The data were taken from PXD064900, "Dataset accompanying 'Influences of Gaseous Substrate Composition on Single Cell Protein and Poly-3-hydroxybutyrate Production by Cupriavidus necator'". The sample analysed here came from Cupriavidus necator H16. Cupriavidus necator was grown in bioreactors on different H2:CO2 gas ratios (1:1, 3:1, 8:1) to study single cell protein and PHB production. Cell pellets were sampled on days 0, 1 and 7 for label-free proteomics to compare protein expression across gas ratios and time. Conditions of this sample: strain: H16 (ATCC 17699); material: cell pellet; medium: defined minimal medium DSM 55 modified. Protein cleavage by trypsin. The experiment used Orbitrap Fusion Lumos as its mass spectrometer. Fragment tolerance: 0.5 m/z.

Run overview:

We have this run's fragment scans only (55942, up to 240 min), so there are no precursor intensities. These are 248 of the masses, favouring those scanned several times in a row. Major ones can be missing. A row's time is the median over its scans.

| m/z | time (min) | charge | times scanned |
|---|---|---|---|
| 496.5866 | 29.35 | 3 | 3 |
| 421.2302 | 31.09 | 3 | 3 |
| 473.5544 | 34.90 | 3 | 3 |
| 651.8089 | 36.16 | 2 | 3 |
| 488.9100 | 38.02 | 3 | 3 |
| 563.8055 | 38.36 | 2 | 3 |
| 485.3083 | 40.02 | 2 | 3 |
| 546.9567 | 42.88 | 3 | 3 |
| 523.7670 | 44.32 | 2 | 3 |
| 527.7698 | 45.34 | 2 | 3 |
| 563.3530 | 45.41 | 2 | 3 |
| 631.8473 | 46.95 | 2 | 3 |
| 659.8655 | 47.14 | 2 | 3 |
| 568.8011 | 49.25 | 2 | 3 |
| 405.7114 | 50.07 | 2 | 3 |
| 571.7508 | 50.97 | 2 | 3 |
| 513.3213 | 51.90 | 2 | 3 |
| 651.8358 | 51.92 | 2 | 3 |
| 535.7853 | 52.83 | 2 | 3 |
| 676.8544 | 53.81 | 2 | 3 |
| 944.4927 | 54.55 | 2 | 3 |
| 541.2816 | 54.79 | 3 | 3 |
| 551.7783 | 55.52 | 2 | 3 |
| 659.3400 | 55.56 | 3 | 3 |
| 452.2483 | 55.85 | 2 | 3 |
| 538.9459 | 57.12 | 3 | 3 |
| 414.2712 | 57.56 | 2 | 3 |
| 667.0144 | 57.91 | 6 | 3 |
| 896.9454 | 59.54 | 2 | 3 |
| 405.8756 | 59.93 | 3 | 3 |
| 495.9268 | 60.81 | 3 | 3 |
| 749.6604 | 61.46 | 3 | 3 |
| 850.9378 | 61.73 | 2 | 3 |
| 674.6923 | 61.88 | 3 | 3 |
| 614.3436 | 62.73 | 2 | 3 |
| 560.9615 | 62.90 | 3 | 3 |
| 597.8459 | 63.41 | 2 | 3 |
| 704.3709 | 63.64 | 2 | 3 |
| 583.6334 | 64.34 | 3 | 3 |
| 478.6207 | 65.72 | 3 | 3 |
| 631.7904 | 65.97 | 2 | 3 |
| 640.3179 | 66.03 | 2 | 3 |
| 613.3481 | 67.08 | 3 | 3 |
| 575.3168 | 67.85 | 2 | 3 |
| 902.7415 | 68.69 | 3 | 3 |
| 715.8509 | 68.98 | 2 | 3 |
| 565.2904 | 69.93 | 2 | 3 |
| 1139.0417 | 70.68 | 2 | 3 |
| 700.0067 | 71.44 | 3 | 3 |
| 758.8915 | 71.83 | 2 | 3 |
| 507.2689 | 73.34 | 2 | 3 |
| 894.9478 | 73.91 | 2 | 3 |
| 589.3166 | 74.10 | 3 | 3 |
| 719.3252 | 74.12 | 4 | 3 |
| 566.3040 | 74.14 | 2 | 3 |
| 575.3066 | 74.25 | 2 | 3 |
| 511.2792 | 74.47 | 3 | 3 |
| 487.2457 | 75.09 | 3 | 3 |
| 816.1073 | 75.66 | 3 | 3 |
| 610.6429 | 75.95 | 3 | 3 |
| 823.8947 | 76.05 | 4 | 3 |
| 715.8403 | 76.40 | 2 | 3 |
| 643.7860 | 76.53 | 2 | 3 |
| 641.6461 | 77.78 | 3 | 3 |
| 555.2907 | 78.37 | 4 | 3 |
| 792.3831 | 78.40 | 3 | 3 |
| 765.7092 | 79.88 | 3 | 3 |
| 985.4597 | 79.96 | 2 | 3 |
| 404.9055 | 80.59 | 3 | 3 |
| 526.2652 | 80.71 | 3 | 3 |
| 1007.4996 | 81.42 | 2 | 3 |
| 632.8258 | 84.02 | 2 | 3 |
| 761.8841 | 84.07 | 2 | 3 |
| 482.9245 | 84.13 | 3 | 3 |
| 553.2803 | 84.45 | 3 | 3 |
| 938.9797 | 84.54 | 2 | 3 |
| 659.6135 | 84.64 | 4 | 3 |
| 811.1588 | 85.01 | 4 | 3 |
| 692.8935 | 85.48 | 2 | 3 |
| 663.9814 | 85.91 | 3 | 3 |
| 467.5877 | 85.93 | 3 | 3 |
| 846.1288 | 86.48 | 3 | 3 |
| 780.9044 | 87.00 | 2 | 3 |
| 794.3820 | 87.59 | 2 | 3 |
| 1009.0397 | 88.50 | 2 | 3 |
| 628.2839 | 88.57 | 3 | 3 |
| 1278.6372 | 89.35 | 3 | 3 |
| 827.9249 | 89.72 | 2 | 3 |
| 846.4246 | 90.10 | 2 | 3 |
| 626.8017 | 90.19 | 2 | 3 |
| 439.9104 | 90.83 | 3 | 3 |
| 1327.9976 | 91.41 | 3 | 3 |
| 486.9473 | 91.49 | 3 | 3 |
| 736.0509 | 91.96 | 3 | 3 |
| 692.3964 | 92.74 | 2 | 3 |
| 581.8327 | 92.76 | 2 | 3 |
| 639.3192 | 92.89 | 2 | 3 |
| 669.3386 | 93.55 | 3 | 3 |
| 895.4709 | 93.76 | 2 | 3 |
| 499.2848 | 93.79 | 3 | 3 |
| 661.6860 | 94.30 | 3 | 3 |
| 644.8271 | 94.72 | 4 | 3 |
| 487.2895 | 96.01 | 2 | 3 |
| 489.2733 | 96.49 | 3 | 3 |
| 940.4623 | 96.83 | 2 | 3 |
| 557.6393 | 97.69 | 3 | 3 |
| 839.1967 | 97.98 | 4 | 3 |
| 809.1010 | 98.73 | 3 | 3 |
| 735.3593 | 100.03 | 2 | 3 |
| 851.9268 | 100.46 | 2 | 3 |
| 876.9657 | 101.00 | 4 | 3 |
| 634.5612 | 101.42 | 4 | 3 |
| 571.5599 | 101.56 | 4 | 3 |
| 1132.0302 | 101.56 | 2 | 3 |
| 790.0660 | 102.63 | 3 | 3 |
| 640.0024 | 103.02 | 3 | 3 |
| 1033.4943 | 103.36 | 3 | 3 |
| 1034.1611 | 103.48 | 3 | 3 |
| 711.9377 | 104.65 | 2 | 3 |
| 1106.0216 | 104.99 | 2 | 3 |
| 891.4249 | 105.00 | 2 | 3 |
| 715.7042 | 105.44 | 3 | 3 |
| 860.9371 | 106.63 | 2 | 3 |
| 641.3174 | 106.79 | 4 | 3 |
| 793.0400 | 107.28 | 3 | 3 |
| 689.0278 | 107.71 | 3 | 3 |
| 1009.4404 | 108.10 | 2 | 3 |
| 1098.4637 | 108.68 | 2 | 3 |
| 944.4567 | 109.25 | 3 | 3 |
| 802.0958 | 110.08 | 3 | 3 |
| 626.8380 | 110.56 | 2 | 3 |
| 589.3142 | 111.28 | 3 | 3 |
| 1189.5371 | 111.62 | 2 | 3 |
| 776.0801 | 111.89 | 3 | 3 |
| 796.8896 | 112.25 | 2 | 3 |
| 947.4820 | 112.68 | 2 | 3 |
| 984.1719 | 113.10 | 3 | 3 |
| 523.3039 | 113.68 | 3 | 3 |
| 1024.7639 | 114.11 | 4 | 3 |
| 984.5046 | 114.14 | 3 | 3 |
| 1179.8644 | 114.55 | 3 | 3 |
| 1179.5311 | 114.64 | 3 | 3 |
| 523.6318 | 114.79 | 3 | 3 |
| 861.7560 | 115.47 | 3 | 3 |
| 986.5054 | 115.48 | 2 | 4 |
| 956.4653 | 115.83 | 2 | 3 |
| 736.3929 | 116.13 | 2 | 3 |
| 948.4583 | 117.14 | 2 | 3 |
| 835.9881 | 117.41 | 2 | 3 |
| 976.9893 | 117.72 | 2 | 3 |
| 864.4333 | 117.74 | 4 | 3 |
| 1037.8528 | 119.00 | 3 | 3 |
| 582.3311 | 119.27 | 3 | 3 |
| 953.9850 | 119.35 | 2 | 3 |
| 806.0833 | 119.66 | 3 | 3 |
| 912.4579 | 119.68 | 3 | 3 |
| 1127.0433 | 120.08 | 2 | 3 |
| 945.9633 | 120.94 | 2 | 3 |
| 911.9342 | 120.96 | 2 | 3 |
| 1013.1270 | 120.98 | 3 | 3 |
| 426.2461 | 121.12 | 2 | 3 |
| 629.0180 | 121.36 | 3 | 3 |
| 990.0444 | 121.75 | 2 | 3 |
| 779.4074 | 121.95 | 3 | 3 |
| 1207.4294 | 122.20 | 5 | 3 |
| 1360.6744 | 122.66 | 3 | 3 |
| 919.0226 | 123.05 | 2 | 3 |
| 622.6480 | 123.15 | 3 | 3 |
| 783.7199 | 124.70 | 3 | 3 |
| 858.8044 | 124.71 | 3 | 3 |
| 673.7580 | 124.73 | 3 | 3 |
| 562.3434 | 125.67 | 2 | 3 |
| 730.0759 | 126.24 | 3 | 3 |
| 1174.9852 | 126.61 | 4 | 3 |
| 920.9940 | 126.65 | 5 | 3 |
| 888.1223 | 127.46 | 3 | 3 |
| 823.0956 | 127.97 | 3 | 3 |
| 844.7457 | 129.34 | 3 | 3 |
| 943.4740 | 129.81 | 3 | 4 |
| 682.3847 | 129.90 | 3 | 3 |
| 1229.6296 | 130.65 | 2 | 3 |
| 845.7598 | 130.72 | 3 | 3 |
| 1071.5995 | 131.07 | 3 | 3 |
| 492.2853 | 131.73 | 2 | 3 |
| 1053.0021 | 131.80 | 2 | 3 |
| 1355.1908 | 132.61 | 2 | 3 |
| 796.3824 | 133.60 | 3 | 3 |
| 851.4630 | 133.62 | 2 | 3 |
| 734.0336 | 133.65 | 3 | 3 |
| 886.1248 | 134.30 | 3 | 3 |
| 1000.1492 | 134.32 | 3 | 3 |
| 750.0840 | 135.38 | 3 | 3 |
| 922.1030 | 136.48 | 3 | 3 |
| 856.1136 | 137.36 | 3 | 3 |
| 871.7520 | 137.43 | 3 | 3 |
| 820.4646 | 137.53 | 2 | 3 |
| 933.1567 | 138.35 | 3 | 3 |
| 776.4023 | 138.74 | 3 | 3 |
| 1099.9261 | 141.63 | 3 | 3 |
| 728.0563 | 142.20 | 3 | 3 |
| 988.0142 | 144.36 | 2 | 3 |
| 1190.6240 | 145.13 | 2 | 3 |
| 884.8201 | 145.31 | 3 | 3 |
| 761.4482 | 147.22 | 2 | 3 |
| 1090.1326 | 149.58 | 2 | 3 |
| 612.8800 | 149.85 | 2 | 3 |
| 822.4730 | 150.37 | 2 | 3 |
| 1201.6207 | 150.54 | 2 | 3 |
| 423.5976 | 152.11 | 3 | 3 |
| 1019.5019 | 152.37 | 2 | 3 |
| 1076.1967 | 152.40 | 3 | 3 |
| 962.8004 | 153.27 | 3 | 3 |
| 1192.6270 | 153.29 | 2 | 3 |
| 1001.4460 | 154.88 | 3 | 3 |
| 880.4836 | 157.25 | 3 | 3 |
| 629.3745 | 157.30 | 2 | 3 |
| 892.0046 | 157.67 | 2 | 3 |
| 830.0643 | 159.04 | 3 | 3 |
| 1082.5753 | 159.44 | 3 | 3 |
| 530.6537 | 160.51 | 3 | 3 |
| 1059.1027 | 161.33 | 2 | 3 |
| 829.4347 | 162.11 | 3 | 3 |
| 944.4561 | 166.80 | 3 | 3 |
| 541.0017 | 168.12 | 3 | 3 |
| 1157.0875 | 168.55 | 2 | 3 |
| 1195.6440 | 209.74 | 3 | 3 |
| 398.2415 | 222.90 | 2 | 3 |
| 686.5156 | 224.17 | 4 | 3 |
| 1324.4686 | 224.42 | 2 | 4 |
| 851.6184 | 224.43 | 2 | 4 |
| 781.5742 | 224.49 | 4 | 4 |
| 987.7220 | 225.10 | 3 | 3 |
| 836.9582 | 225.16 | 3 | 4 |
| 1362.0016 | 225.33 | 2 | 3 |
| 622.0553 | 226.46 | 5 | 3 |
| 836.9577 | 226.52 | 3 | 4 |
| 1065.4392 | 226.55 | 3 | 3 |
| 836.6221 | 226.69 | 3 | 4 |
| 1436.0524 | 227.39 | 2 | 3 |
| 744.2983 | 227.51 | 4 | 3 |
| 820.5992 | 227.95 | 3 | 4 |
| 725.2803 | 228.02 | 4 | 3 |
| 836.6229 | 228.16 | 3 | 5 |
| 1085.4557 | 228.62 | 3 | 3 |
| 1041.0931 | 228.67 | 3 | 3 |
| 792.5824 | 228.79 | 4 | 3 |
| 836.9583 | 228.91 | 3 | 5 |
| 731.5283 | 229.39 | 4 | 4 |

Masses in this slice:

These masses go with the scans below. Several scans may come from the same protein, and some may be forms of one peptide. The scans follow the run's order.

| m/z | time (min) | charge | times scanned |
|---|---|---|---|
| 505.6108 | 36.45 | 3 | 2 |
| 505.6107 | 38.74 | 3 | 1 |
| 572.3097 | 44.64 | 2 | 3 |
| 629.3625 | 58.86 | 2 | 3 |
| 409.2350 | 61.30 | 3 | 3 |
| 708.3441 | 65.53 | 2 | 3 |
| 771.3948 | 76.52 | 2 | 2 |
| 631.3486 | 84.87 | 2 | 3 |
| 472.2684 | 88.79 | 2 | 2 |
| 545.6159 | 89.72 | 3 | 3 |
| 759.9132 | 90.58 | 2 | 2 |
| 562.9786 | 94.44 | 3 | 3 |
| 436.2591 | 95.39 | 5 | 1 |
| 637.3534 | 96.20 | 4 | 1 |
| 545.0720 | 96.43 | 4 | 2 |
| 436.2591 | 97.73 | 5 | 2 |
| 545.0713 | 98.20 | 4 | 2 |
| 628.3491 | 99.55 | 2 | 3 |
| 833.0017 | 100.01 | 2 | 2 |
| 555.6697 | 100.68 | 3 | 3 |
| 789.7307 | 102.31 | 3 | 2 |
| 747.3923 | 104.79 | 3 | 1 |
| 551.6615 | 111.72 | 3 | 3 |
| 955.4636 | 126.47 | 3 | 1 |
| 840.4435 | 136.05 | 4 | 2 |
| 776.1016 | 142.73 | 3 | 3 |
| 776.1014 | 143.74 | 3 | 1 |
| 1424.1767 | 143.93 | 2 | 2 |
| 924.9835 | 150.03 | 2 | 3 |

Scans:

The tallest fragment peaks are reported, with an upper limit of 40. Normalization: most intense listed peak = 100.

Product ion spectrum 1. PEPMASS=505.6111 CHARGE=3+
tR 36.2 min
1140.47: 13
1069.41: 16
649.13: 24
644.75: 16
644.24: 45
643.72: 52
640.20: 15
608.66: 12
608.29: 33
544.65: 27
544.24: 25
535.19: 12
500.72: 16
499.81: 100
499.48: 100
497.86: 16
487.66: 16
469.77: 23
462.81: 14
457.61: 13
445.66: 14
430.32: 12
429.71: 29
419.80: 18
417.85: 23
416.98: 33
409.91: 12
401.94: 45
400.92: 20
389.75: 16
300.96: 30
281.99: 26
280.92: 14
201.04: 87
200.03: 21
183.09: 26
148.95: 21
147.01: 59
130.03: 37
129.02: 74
Peak labels:
| m/z | ion |
|---|---|
| 147.01 | y1 +K |
| 544.65 | y10²⁺ |
| 608.29 | y11²⁺ +K |
| 643.72 | y12²⁺ +A |
| 429.71 | y12³⁺ |
| 462.81 | y13³⁺ +V |
| 409.91 | b11³⁺ |
| 129.02 | y1-H2O |
| 200.03 | y2-H2O |
| 497.86 | b9-H2O²⁺ |
| 201.04 | a2 |
| 499.48 | precursor-H2O³⁺ |
Best match: EVAKSDRPELTAAK (0.99)

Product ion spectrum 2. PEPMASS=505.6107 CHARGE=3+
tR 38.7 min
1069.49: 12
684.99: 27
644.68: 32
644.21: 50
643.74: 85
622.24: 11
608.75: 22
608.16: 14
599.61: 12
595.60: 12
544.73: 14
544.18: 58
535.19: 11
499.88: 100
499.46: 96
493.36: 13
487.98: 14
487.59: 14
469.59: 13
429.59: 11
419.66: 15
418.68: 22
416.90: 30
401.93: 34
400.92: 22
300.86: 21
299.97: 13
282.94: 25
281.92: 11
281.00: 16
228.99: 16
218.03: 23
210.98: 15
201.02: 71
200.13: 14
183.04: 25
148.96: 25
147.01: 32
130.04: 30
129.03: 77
Same precursor as scan 1, but 3 min later. Recurring here: scan 1's y1, y10²⁺, y11²⁺, y12²⁺ and y12³⁺.
Peak labels:
| m/z | ion |
|---|---|
| 147.01 | y1 +K |
| 218.03 | y2 +A |
| 544.18 | y10²⁺ |
| 608.75 | y11²⁺ +K |
| 643.74 | y12²⁺ +A |
| 429.59 | y12³⁺ |
| 228.99 | b2 +EV |
| 299.97 | b3 +A |
| 684.99 | b13²⁺ |
| 129.03 | y1-H2O |
| 200.13 | y2-H2O |
| 1069.49 | y10-H2O |
| 535.19 | y10-H2O²⁺ |
| 210.98 | b2-H2O |
| 201.02 | a2 |
| 499.88 | precursor-H2O³⁺ |
Best match: EVAKSDRPELTAAK (0.90)

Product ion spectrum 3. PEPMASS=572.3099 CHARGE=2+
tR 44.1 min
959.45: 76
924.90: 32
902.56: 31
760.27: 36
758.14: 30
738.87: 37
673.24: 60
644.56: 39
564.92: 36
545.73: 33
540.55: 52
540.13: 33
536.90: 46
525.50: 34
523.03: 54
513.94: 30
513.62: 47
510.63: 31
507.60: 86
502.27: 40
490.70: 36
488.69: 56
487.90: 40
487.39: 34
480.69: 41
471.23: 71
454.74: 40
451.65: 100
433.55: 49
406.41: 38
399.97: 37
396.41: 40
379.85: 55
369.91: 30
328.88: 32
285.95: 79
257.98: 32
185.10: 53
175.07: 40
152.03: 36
Peak labels:
| m/z | ion |
|---|---|
| 175.07 | y1 +R |
| 673.24 | y6 |
| 760.27 | y7 +S |
| 959.45 | y9 +AQ |
| 185.10 | b2 +LA |
| 471.23 | b5 +AQS |
Best match: LAAQSAELGQR (0.90)

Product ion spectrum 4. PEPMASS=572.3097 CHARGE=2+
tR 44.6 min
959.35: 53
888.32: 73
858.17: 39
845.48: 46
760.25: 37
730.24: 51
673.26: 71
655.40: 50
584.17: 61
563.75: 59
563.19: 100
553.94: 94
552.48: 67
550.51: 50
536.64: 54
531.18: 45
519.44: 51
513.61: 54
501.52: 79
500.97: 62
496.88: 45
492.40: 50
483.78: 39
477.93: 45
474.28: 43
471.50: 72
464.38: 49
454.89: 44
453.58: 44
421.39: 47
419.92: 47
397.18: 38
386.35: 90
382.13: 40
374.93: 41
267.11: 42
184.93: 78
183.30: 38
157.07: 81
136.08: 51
Same precursor as scan 3. Recurring here: scan 3's b2, y6, y7 and y9.
Peak labels:
| m/z | ion |
|---|---|
| 673.26 | y6 |
| 760.25 | y7 +S |
| 888.32 | y8 +Q |
| 959.35 | y9 +A |
| 184.93 | b2 +LA |
| 157.07 | a2 |
| 563.19 | precursor-H2O²⁺ |
Best match: LAAQSAELGQR (0.90)

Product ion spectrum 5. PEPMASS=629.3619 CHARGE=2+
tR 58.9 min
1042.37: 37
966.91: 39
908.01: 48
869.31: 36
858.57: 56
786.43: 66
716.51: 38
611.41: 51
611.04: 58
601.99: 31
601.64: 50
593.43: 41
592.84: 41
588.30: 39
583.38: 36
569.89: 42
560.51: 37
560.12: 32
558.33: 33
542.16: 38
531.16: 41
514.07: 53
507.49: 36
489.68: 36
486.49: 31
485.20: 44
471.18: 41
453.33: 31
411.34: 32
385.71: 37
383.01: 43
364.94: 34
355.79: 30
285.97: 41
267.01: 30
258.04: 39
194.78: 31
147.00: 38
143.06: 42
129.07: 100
Peak labels:
| m/z | ion |
|---|---|
| 147.00 | y1 +K |
| 588.30 | y6 |
| 716.51 | y7 +K |
| 858.57 | y9 +AA |
| 558.33 | y12²⁺ +ADA |
| 143.06 | b2 +AA |
| 471.18 | b6 |
| 542.16 | b7 +A |
| 129.07 | y1-H2O |
Best match: AAADAAAKIAGVTK (0.99)

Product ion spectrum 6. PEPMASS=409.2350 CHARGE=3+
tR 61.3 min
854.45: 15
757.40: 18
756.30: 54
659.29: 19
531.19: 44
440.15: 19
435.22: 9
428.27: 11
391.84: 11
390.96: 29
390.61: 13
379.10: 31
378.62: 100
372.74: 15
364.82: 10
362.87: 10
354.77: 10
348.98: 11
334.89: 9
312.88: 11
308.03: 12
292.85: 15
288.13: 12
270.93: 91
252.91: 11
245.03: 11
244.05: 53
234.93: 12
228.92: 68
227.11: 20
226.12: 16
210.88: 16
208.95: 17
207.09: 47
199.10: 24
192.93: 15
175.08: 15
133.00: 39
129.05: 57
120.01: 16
Peak labels:
| m/z | ion |
|---|---|
| 175.08 | y1 +R |
| 288.13 | y2 +L |
| 531.19 | y4 +EN |
| 659.29 | y5 +K |
| 756.30 | y6 +P |
| 378.62 | y6²⁺ |
| 252.91 | y6³⁺ |
| 435.22 | y7²⁺ +I |
| 244.05 | b2 +DQ |
| 757.40 | y6 M+1 |
Best match: DQIIPKENLR (0.98)

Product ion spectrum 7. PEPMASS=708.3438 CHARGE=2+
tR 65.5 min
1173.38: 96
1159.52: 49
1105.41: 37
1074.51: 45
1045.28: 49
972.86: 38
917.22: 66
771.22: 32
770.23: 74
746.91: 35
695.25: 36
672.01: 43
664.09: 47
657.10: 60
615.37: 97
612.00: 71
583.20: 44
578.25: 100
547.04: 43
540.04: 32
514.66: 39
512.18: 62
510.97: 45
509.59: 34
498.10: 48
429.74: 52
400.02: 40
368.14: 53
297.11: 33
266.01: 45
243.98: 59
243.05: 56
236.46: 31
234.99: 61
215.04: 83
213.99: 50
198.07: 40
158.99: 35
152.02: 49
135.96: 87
Peak labels:
| m/z | ion |
|---|---|
| 770.23 | y8 |
| 917.22 | y9 +F |
| 1045.28 | y10 +Q |
| 1173.38 | y12 +AG |
| 243.05 | b2 +IE |
| 215.04 | a2 |
| 135.96 | imm Y |
| 771.22 | y8 M+1 |
Best match: IEAGQFSSGAGTYK (0.85)

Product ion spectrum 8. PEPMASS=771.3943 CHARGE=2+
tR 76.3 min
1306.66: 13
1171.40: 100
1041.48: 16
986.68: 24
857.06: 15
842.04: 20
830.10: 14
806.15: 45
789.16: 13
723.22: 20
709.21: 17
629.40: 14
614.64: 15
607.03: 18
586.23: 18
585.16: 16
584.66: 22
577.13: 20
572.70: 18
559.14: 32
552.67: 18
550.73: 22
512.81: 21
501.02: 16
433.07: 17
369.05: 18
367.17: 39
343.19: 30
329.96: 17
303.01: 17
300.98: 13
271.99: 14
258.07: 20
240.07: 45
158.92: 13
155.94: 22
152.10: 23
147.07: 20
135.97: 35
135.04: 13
Peak labels:
| m/z | ion |
|---|---|
| 303.01 | y2 +QR |
| 1171.40 | y10 |
| 586.23 | y10²⁺ |
| 258.07 | b3 +VSA |
| 629.40 | y5-NH3 |
| 240.07 | b3-H2O |
| 158.92 | a2 |
| 343.19 | a4 |
Best match: VSAIPDESPTELQR (0.60)

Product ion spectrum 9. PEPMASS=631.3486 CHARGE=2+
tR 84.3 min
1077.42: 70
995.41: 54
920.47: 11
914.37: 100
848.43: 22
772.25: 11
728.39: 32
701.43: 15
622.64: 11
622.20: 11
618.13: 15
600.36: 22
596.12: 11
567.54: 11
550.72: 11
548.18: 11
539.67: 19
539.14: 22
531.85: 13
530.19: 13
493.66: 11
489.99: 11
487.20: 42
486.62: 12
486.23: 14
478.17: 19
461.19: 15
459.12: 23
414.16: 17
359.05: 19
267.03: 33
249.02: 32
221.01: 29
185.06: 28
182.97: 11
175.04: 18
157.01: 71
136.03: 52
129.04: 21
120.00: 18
Peak labels:
| m/z | ion |
|---|---|
| 175.04 | y1 +R |
| 359.05 | y3 +AL |
| 487.20 | y4 +Q |
| 600.36 | y5 +I |
| 728.39 | y6 +Q |
| 914.37 | y8 +GE |
| 1077.42 | y9 +Y |
| 539.14 | y9²⁺ |
| 185.06 | b2 +AI |
| 530.19 | y9-H2O²⁺ |
| 157.01 | a2 |
| 622.20 | precursor-H2O²⁺ |
| 136.03 | imm Y |
Best match: AIYGEQIQALR (0.99)

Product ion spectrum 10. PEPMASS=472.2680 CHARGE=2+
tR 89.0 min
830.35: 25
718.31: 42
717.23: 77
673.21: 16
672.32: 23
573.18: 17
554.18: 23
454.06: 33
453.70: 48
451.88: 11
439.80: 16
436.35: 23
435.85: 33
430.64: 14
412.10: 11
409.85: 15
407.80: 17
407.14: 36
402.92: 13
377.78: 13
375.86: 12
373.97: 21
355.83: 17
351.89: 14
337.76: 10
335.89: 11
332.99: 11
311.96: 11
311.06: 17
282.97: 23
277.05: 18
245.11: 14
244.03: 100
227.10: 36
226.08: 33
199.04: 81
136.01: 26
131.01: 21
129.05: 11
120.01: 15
Peak labels:
| m/z | ion |
|---|---|
| 244.03 | y2 +PK |
| 407.14 | y3 +Y |
| 554.18 | y4 +F |
| 717.23 | y5 +Y |
| 830.35 | y6 +I |
| 227.10 | b2 +II |
| 129.05 | y1-H2O |
| 226.08 | y2-H2O |
| 199.04 | a2 |
| 672.32 | a5 |
| 120.01 | imm F |
| 136.01 | imm Y |
| 718.31 | y5 M+1 |
Best match: IIYFYPK (0.90)

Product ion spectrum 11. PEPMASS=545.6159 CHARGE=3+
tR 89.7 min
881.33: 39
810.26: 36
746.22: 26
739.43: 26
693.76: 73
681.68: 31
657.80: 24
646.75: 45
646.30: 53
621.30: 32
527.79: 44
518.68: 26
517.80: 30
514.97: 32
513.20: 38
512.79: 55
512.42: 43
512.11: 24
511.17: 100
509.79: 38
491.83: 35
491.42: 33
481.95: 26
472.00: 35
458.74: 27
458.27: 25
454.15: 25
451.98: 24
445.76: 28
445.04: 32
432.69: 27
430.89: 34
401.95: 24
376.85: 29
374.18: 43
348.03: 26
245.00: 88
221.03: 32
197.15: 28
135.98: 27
Peak labels:
| m/z | ion |
|---|---|
| 374.18 | y3 +QAR |
| 511.17 | y4 +H |
| 348.03 | y6²⁺ +AI |
| 810.26 | y7 +D |
| 881.33 | y8 +A |
| 646.30 | y12²⁺ |
| 512.79 | y14³⁺ +PM(ox) |
| 197.15 | b2 +VP |
| 432.69 | y8-NH3²⁺ or y8-H2O²⁺ |
| 512.11 | y4 M+1 |
Best match: VPM(ox)PEALADAIHQAR (0.99)

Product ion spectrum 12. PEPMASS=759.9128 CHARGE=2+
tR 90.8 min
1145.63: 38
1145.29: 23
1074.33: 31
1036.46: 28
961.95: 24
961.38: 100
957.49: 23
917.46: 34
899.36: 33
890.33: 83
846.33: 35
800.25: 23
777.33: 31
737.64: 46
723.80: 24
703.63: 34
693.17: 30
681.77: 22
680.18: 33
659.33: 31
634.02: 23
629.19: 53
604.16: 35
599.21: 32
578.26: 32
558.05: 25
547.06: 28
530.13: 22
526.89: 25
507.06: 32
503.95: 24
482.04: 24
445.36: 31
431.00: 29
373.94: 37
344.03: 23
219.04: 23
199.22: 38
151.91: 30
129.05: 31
Peak labels:
| m/z | ion |
|---|---|
| 777.33 | y7 |
| 890.33 | y8 +L |
| 961.38 | y9 +A |
| 1074.33 | y10 +L |
| 1145.63 | y11 +A |
| 703.63 | y13²⁺ +LM(ox) |
| 373.94 | b3 +ILM(ox) |
| 558.05 | b5 +AL |
| 629.19 | b6 +A |
| 129.05 | y1-H2O |
| 199.22 | a2 |
| 530.13 | y5-H2O or a5 |
Best match: ILM(ox)ALALTQTNDAK (0.90)

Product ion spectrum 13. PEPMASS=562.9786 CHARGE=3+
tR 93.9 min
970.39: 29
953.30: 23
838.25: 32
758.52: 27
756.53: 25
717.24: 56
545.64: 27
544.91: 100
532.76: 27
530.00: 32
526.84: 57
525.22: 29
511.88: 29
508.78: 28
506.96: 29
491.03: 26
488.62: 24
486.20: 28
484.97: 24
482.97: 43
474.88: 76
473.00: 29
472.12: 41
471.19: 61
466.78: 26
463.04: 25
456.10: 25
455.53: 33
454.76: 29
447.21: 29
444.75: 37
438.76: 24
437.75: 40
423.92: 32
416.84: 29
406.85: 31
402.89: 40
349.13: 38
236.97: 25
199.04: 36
Peak labels:
| m/z | ion |
|---|---|
| 758.52 | y7 |
| 437.75 | y8²⁺ +D |
| 970.39 | y9 +P |
| 486.20 | y9²⁺ |
| 471.19 | b5 |
| 717.24 | b7 +M(ox)V |
| 456.10 | b9-H2O²⁺ |
Best match: RSAGVM(ox)VPDVATLVQK (0.90)

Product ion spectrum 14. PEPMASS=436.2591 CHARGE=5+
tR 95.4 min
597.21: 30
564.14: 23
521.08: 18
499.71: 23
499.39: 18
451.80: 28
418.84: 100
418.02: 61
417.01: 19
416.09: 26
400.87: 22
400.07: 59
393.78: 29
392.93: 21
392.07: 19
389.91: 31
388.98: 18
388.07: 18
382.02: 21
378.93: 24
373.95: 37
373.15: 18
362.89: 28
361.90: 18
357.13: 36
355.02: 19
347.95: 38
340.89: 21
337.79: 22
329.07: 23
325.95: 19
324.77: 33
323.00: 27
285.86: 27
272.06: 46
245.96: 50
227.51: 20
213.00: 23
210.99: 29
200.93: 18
Peak labels:
| m/z | ion |
|---|---|
| 272.06 | y2 +PR |
| 400.07 | y3 +K |
| 499.39 | y4 +V |
| 499.71 | y9²⁺ |
| 564.14 | y10²⁺ +E |
| 357.13 | a3 |
Best match: KKQLDIVKPEDLGVDVKPR (0.90)

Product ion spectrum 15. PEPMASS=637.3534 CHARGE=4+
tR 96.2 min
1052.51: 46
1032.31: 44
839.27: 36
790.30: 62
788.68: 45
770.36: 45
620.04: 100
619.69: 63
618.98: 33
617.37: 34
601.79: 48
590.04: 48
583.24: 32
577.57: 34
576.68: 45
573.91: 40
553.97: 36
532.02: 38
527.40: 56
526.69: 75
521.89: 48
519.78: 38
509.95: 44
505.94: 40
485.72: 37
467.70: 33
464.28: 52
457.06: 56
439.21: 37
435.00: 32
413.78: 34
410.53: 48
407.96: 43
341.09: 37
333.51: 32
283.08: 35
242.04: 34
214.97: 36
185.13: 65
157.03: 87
Peak labels: none made
Best match: none found

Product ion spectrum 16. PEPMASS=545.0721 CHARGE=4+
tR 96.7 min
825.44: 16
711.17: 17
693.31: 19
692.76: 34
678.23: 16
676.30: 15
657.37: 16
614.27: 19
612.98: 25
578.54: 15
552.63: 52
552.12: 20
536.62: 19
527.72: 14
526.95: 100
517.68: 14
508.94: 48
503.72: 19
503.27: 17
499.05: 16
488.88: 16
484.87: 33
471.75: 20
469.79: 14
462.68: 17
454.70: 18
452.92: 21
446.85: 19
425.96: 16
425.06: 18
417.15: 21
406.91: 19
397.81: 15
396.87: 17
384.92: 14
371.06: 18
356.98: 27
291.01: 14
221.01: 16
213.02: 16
Peak labels:
| m/z | ion |
|---|---|
| 614.27 | y5 |
| 612.98 | y11²⁺ |
| 484.87 | y13³⁺ +VK |
| 825.44 | b7 |
Best match: KKQLDIVKPEDLGVDVKPR (0.90)

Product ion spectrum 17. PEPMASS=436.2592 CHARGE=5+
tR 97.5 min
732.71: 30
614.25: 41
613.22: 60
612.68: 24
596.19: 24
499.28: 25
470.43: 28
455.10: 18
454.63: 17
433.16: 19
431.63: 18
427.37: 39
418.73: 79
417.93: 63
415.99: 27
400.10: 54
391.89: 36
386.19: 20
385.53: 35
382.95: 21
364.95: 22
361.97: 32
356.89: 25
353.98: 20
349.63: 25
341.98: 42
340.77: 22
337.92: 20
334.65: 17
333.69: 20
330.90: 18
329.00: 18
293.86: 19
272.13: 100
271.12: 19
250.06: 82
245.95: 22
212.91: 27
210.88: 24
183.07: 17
The same precursor as scan 14, but 2 min later. Recurring here: scan 14's y2, y3 and y4.
Peak labels:
| m/z | ion |
|---|---|
| 272.13 | y2 +PR |
| 400.10 | y3 +K |
| 499.28 | y4 +V |
| 333.69 | y9³⁺ |
| 612.68 | y11²⁺ +PE |
| 732.71 | b13²⁺ |
| 250.06 | y4²⁺ or b4²⁺ |
| 596.19 | b5-NH3 or y5-H2O |
Best match: KKQLDIVKPEDLGVDVKPR (0.99)

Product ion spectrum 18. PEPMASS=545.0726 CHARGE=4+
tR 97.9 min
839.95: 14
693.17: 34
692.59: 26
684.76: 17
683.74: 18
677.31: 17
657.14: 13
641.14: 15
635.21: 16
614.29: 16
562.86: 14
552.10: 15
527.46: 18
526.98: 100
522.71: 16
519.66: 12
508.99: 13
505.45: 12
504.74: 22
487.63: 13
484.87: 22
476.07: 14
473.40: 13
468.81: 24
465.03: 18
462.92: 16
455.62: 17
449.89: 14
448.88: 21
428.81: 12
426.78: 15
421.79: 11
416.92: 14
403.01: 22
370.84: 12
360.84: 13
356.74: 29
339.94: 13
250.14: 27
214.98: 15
Peak labels:
| m/z | ion |
|---|---|
| 614.29 | y5 |
| 484.87 | y13³⁺ |
| 839.95 | b15²⁺ |
| 250.14 | y4²⁺ or b4²⁺ |
Best match: KKQLDIVKPEDLGVDVKPR (0.95)

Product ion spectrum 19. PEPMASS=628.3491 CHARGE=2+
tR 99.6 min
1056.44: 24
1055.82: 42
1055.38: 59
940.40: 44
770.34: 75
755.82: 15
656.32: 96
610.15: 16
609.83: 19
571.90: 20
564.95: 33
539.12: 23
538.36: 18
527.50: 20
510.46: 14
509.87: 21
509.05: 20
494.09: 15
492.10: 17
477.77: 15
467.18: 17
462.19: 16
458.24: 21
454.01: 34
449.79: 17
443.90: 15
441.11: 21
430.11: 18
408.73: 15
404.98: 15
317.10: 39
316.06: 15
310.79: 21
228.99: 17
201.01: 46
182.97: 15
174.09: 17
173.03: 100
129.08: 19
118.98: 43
Peak labels:
| m/z | ion |
|---|---|
| 317.10 | y3 +IGK |
| 430.11 | y4 +L |
| 656.32 | y6 +PE |
| 770.34 | y7 +N |
| 940.40 | y9 +GL |
| 1055.38 | y10 +D |
| 201.01 | b2 +SL |
| 316.06 | b3 +D |
| 129.08 | y1-H2O |
| 182.97 | b2-H2O |
| 173.03 | a2 |
| 458.24 | a5 |
Best match: SLDGLNPELIGK (0.99)

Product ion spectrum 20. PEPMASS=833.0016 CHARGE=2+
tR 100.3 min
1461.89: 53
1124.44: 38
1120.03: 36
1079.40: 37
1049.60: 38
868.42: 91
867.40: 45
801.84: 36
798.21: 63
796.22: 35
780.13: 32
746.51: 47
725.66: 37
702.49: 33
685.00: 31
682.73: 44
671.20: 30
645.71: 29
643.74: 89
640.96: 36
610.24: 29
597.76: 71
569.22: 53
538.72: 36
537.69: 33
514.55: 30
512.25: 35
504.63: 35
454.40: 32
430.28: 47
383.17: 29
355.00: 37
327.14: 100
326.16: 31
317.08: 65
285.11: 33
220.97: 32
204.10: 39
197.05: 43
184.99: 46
Peak labels:
| m/z | ion |
|---|---|
| 204.10 | y2 +GK |
| 317.08 | y3 +L |
| 430.28 | y4 +I |
| 867.40 | y8 |
| 1124.44 | y10 +EQ |
| 184.99 | b2 +AL |
| 798.21 | b7 |
| 1461.89 | b13 |
| 512.25 | b9²⁺ or y5-NH3 |
Best match: ALIDKEQPQLVILGK (0.99)

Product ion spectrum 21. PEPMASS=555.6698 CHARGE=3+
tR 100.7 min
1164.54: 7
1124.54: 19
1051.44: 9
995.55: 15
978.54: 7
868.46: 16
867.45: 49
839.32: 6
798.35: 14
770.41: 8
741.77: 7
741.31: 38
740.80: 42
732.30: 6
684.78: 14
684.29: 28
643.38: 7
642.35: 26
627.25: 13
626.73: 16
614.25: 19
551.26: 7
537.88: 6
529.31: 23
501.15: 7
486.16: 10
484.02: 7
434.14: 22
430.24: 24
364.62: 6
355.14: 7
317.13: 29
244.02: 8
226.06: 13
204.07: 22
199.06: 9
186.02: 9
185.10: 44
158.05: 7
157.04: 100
Same neutral mass as scan 20, in a different charge state and at about the same time. Recurring here: scan 20's b2, b7, y2, y3, y4, y8 and y10.
Peak labels:
| m/z | ion |
|---|---|
| 204.07 | y2 +GK |
| 317.13 | y3 +L |
| 430.24 | y4 +I |
| 529.31 | y5 +V |
| 642.35 | y6 +L |
| 770.41 | y7 +Q |
| 867.45 | y8 +P |
| 434.14 | y8²⁺ |
| 995.55 | y9 +Q |
| 1124.54 | y10 +E |
| 626.73 | y11²⁺ +K |
| 684.29 | y12²⁺ +D |
| 740.80 | y13²⁺ +I |
| 185.10 | b2 +AL |
| 798.35 | b7 |
| 978.54 | y9-NH3 |
| 157.04 | a2 |
| 643.38 | y6 M+1 |
| 868.46 | y8 M+1 |
Best match: ALIDKEQPQLVILGK (0.99)

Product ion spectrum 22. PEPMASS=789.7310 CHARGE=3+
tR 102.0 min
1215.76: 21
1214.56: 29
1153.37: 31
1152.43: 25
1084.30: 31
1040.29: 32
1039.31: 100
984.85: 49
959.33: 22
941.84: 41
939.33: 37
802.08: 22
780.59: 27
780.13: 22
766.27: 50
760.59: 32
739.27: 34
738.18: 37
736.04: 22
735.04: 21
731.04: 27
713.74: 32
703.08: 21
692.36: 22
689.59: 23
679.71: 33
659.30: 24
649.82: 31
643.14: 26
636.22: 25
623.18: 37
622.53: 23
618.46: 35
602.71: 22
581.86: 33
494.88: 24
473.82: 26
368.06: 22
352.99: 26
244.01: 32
Peak labels:
| m/z | ion |
|---|---|
| 766.27 | y6 |
| 1039.31 | y9 +GSE |
| 1152.43 | y10 +I |
| 939.33 | b9 |
| 1214.56 | b11 +FQ |
| 1040.29 | y9 M+1 |
Best match: VANVKGEQIFQIGSESFNNER isolated at M+1 (0.85)

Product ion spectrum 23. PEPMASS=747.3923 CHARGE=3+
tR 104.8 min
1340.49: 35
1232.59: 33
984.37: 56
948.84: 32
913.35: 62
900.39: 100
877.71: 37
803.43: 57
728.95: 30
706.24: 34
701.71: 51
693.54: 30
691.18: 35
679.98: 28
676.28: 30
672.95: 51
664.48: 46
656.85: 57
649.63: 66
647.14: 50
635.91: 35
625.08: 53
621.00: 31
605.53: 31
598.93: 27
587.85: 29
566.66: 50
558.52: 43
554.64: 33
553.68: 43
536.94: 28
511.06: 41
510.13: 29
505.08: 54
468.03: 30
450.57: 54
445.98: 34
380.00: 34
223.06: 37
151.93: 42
Peak labels:
| m/z | ion |
|---|---|
| 803.43 | y7 |
| 900.39 | y8 +P |
| 877.71 | y16²⁺ |
| 913.35 | y17²⁺ +A |
| 948.84 | y18²⁺ +A |
| 984.37 | y19²⁺ +A |
| 656.85 | y19³⁺ |
| 1340.49 | b14 |
Best match: SGQAAAAQTLRDGLPGELESIR (0.90)

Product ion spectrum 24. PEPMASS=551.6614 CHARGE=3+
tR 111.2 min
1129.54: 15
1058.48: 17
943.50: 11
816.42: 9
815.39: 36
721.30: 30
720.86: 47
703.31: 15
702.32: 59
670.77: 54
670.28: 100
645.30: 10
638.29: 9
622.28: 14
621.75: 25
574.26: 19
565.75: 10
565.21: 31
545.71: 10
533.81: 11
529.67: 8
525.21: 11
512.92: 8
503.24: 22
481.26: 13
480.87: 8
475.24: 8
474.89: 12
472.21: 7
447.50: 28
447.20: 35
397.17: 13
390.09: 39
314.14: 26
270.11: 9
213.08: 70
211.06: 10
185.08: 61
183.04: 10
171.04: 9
Peak labels:
| m/z | ion |
|---|---|
| 390.09 | y4 |
| 503.24 | y5 +L |
| 574.26 | y6 +A |
| 645.30 | y7 +A |
| 702.32 | y8 +G |
| 815.39 | y9 +L |
| 943.50 | y10 +K |
| 472.21 | y10²⁺ |
| 1058.48 | y11 +D |
| 529.67 | y11²⁺ |
| 1129.54 | y12 +A |
| 565.21 | y12²⁺ |
| 621.75 | y13²⁺ +L |
| 670.28 | y14²⁺ +P |
| 447.20 | y14³⁺ |
| 720.86 | y15²⁺ +T |
| 481.26 | y15³⁺ |
| 213.08 | b2 +VL |
| 314.14 | b3 +T |
| 185.08 | a2 |
| 545.71 | precursor-H2O³⁺ |
| 703.31 | y8 M+1 |
| 816.42 | y9 M+1 |
Best match: VLTPLADKLGAALGASR (0.99)

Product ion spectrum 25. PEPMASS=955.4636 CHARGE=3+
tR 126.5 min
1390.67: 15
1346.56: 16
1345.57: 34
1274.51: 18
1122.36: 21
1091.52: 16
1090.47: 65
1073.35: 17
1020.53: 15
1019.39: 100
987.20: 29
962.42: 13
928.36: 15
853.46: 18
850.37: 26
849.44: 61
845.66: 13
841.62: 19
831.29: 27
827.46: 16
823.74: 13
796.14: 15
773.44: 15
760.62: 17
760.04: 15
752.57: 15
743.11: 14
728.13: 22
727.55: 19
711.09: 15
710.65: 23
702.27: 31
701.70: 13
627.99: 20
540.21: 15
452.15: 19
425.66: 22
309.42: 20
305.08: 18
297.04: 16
Peak labels:
| m/z | ion |
|---|---|
| 305.08 | y3 +ASK |
| 452.15 | y4 +F |
| 849.44 | y8 |
| 962.42 | y9 +L |
| 1019.39 | y10 +G |
| 1090.47 | y11 +A |
| 1274.51 | y13 +AL |
| 1345.57 | y14 +A |
| 987.20 | b9 |
| 710.65 | b13²⁺ |
| 760.62 | b14²⁺ +V |
| 1073.35 | y11-NH3 |
| 728.13 | b7-NH3 |
| 796.14 | b15²⁺ or y16²⁺ |
| 831.29 | b16²⁺ or y8-H2O |
| 850.37 | y8 M+1 |
| 1020.53 | y10 M+1 |
| 1091.52 | y11 M+1 |
| 1346.56 | y14 M+1 |
Best match: QAIDDDSNQTGQM(ox)VAALAGLPQATFASK (0.90)

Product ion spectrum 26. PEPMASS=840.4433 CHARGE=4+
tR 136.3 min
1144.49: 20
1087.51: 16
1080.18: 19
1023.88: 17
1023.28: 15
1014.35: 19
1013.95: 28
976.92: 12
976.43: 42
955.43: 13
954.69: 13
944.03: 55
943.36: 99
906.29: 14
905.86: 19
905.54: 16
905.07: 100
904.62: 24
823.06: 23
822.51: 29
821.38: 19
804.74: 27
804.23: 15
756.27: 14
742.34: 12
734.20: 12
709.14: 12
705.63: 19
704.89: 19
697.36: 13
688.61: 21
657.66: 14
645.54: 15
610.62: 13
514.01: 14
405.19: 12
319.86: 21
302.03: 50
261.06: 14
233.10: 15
Peak labels:
| m/z | ion |
|---|---|
| 645.54 | y5 |
| 742.34 | y6 +P |
| 1023.88 | y18²⁺ |
| 1144.49 | y20²⁺ +IQ |
| 905.07 | y24³⁺ |
| 943.36 | y25³⁺ +D |
| 976.43 | y26³⁺ +V |
| 302.03 | b3-H2O |
| 955.43 | b9-H2O or y17²⁺ |
Best match: ATFIVDPDNVIQHVSVNNLNVGRNPEEVLR (0.90)

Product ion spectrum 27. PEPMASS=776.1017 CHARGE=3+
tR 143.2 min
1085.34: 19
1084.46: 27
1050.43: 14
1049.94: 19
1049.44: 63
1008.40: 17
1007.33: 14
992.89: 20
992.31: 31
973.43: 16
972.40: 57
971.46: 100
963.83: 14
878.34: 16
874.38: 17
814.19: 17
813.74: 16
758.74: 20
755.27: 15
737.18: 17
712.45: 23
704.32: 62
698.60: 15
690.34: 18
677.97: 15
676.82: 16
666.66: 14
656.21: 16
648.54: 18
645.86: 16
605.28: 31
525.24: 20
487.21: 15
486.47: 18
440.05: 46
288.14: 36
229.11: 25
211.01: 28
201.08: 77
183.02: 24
Peak labels:
| m/z | ion |
|---|---|
| 288.14 | y2 +LR |
| 605.28 | y5 +TTD |
| 704.32 | y6 +V |
| 874.38 | y8 +AV |
| 971.46 | y9 +P |
| 486.47 | y9²⁺ |
| 1084.46 | y10 +L |
| 814.19 | y15²⁺ |
| 878.34 | y16²⁺ +E |
| 963.83 | y18²⁺ +GL |
| 992.31 | y19²⁺ +G |
| 1049.44 | y20²⁺ +D |
| 229.11 | b2 +EV |
| 487.21 | y4-NH3 |
| 211.01 | b2-H2O |
| 440.05 | b5-H2O |
| 201.08 | a2 |
| 972.40 | y9 M+1 |
| 1085.34 | y10 M+1 |
Best match: EVDGGLETLSLKLPAVVTTDLR (0.99)

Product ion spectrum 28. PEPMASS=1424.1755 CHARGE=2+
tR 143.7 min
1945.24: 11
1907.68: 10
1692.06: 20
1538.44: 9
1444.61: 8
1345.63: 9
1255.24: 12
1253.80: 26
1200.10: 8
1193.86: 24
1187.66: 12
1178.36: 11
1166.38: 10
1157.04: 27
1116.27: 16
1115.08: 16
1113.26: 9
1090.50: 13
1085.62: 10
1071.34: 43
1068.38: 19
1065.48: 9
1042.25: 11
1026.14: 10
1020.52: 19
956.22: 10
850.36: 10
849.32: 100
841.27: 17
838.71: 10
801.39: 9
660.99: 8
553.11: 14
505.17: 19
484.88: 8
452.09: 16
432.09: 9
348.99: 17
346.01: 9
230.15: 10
Relative to scan 25, this peptide measures about 17.03 Da lighter. Recurring here: that scan's y4, y8, y11 and y14.
Peak labels:
| m/z | ion |
|---|---|
| 452.09 | y4 |
| 553.11 | y5 +T |
| 849.32 | y8 +PQA |
| 1090.50 | y11 +AGL |
| 1345.63 | y14 +AAL |
| 1444.61 | y15 +V |
| 1071.34 | b10 |
| 850.36 | y8 M+1 |
Best match: (pyro)-QAIDDDSNQTGQM(ox)VAALAGLPQATFASK (0.90)

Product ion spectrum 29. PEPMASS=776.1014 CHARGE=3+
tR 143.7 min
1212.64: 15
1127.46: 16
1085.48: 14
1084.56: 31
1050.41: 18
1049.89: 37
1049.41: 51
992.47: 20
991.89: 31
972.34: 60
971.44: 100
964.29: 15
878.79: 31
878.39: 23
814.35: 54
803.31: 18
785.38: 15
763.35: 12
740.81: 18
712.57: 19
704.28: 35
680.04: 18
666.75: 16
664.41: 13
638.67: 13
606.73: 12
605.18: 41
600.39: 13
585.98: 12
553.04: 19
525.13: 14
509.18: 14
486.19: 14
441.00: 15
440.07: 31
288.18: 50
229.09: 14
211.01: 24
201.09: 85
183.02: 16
The same precursor as scan 27. The peaks in common include that scan's y5, y6, y9, y10, y15²⁺, y16²⁺, y19²⁺ and y20²⁺.
Peak labels:
| m/z | ion |
|---|---|
| 288.18 | y2 +LR |
| 605.18 | y5 +TTD |
| 704.28 | y6 +V |
| 803.31 | y7 +V |
| 971.44 | y9 +PA |
| 1084.56 | y10 +L |
| 1212.64 | y11 +K |
| 606.73 | y11²⁺ |
| 763.35 | y14²⁺ +LSL |
| 509.18 | y14³⁺ |
| 814.35 | y15²⁺ +T |
| 878.79 | y16²⁺ +E |
| 585.98 | y16³⁺ |
| 991.89 | y19²⁺ +GGL |
| 1049.41 | y20²⁺ +D |
| 229.09 | b2 +EV |
| 785.38 | y7-H2O |
| 211.01 | b2-H2O |
| 440.07 | b5-H2O |
| 201.09 | a2 |
| 486.19 | y4-H2O or y9²⁺ |
| 972.34 | y9 M+1 |
| 1085.48 | y10 M+1 |
Best match: EVDGGLETLSLKLPAVVTTDLR (0.99)

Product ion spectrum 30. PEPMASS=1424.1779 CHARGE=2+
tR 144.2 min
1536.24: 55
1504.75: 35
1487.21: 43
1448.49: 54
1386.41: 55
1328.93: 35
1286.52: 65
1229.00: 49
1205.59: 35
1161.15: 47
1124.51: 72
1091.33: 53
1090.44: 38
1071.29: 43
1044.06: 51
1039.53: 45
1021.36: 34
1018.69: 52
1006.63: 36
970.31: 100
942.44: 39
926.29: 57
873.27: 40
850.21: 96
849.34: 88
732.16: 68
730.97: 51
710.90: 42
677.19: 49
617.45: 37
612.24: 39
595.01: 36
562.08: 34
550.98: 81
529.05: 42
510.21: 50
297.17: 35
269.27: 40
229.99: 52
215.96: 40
The same precursor as scan 28. Recurring here: that scan's b10, y8 and y11.
Peak labels:
| m/z | ion |
|---|---|
| 849.34 | y8 |
| 1090.44 | y11 +AGL |
| 970.31 | b9 |
| 1071.29 | b10 +T |
| 1386.41 | b13-NH3 |
Best match: (pyro)-QAIDDDSNQTGQM(ox)VAALAGLPQATFASK (0.60)

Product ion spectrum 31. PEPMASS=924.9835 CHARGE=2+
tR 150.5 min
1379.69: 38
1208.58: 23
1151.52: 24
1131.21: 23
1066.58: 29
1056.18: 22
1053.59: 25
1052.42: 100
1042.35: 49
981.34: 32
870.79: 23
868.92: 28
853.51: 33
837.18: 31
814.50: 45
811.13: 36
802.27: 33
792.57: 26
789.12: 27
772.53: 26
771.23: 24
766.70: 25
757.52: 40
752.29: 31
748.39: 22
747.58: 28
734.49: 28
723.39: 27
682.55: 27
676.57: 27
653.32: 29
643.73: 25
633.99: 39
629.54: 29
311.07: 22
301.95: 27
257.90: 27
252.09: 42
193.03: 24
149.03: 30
Peak labels:
| m/z | ion |
|---|---|
| 853.51 | y7 |
| 981.34 | y9 +GA |
| 1052.42 | y10 +A |
| 1151.52 | y11 +V |
| 1208.58 | y12 +G |
| 1379.69 | y14 +GN |
| 1053.59 | y10 M+1 |
Best match: VALDAGNGVAGAFVGDLFR (0.90)

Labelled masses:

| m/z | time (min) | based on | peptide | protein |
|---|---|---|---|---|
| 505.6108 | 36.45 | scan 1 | EVAKSDRPELTAAK | fixB |
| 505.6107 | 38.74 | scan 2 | EVAKSDRPELTAAK | fixB |
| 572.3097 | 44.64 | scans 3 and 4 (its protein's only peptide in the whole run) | LAAQSAELGQR | polA (rests on one peptide) |
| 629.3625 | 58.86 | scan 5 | AAADAAAKIAGVTK | fixB |
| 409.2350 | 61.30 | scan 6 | DQIIPKENLR | nusA |
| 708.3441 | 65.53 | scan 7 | IEAGQFSSGAGTYK | manB2 |
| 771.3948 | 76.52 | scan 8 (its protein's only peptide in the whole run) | VSAIPDESPTELQR (uncertain) | Selenate ABC transporter substrate-binding protein (A0AAE6DIA4), if the peptide is right (rests on one peptide) |
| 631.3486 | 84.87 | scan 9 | AIYGEQIQALR | manB2 |
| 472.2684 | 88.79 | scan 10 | IIYFYPK | Alkyl hydroperoxide reductase C (Q0KBM6) |
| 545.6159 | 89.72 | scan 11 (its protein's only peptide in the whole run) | VPM(ox)PEALADAIHQAR | darP (rests on one peptide) |
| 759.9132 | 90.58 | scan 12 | ILM(ox)ALALTQTNDAK | ansA |
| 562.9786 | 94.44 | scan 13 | RSAGVM(ox)VPDVATLVQK | fixA |
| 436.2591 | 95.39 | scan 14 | KKQLDIVKPEDLGVDVKPR | fixA |
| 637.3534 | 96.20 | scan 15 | unknown | - |
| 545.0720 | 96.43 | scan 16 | KKQLDIVKPEDLGVDVKPR | fixA |
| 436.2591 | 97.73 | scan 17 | KKQLDIVKPEDLGVDVKPR | fixA |
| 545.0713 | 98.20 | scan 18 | KKQLDIVKPEDLGVDVKPR | fixA |
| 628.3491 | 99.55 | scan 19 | SLDGLNPELIGK | nusA |
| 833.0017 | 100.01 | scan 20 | ALIDKEQPQLVILGK | fixA |
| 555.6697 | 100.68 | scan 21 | ALIDKEQPQLVILGK | fixA |
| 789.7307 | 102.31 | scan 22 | VANVKGEQIFQIGSESFNNER isolated at M+1 | ansA |
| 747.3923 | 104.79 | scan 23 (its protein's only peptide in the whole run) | SGQAAAAQTLRDGLPGELESIR | Uncharacterized protein (Q0KCY6) (rests on one peptide) |
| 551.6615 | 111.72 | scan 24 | VLTPLADKLGAALGASR | fixB |
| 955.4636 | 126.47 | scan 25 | QAIDDDSNQTGQM(ox)VAALAGLPQATFASK | fixA |
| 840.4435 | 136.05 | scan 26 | ATFIVDPDNVIQHVSVNNLNVGRNPEEVLR | Alkyl hydroperoxide reductase C (Q0KBM6) |
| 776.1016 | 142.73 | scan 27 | EVDGGLETLSLKLPAVVTTDLR | fixA |
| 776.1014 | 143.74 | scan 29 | EVDGGLETLSLKLPAVVTTDLR | fixA |
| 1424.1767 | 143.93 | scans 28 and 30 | (pyro)-QAIDDDSNQTGQM(ox)VAALAGLPQATFASK | fixA |
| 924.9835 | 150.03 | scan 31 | VALDAGNGVAGAFVGDLFR | manB2 |

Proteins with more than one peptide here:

- Scans 1, 2, 5 and 24: 3 peptides of Electron transfer flavoprotein subunit alpha (fixB, Q0KDF9). These scans cover residues 43-56, 182-195 and 213-229 of its 311 residues.
- Scans 6 and 19: 2 peptides of Transcription termination/antitermination protein NusA (nusA, Q0K9B8). These scans cover residues 167-176 and 436-447 of its 491 residues.
- Scans 7, 9 and 31: 3 peptides of Phosphomannomutase (manB2, Q0K7R0). These scans cover residues 123-133, 136-149 and 173-191 of its 461 residues.
- Scans 10 and 26: 2 peptides of Alkyl hydroperoxide reductase C (H16_A1460, Q0KBM6). These scans cover residues 45-51 and 131-160 of its 182 residues.
- Scans 12 and 22: 2 peptides of Asparaginase (ansA, Q0KAG0). These scans cover residues 92-112 and 352-365 of its 374 residues.
- Scans 13, 14, 16, 17, 18, 20, 21, 25, 27, 28 and 29: 5 peptides of Electron transfer flavoprotein subunit beta (fixA, Q0KDG0). These scans cover residues 103-145, 158-179, 196-214 and 226-241 of its 249 residues. Scan 30 may belong here too.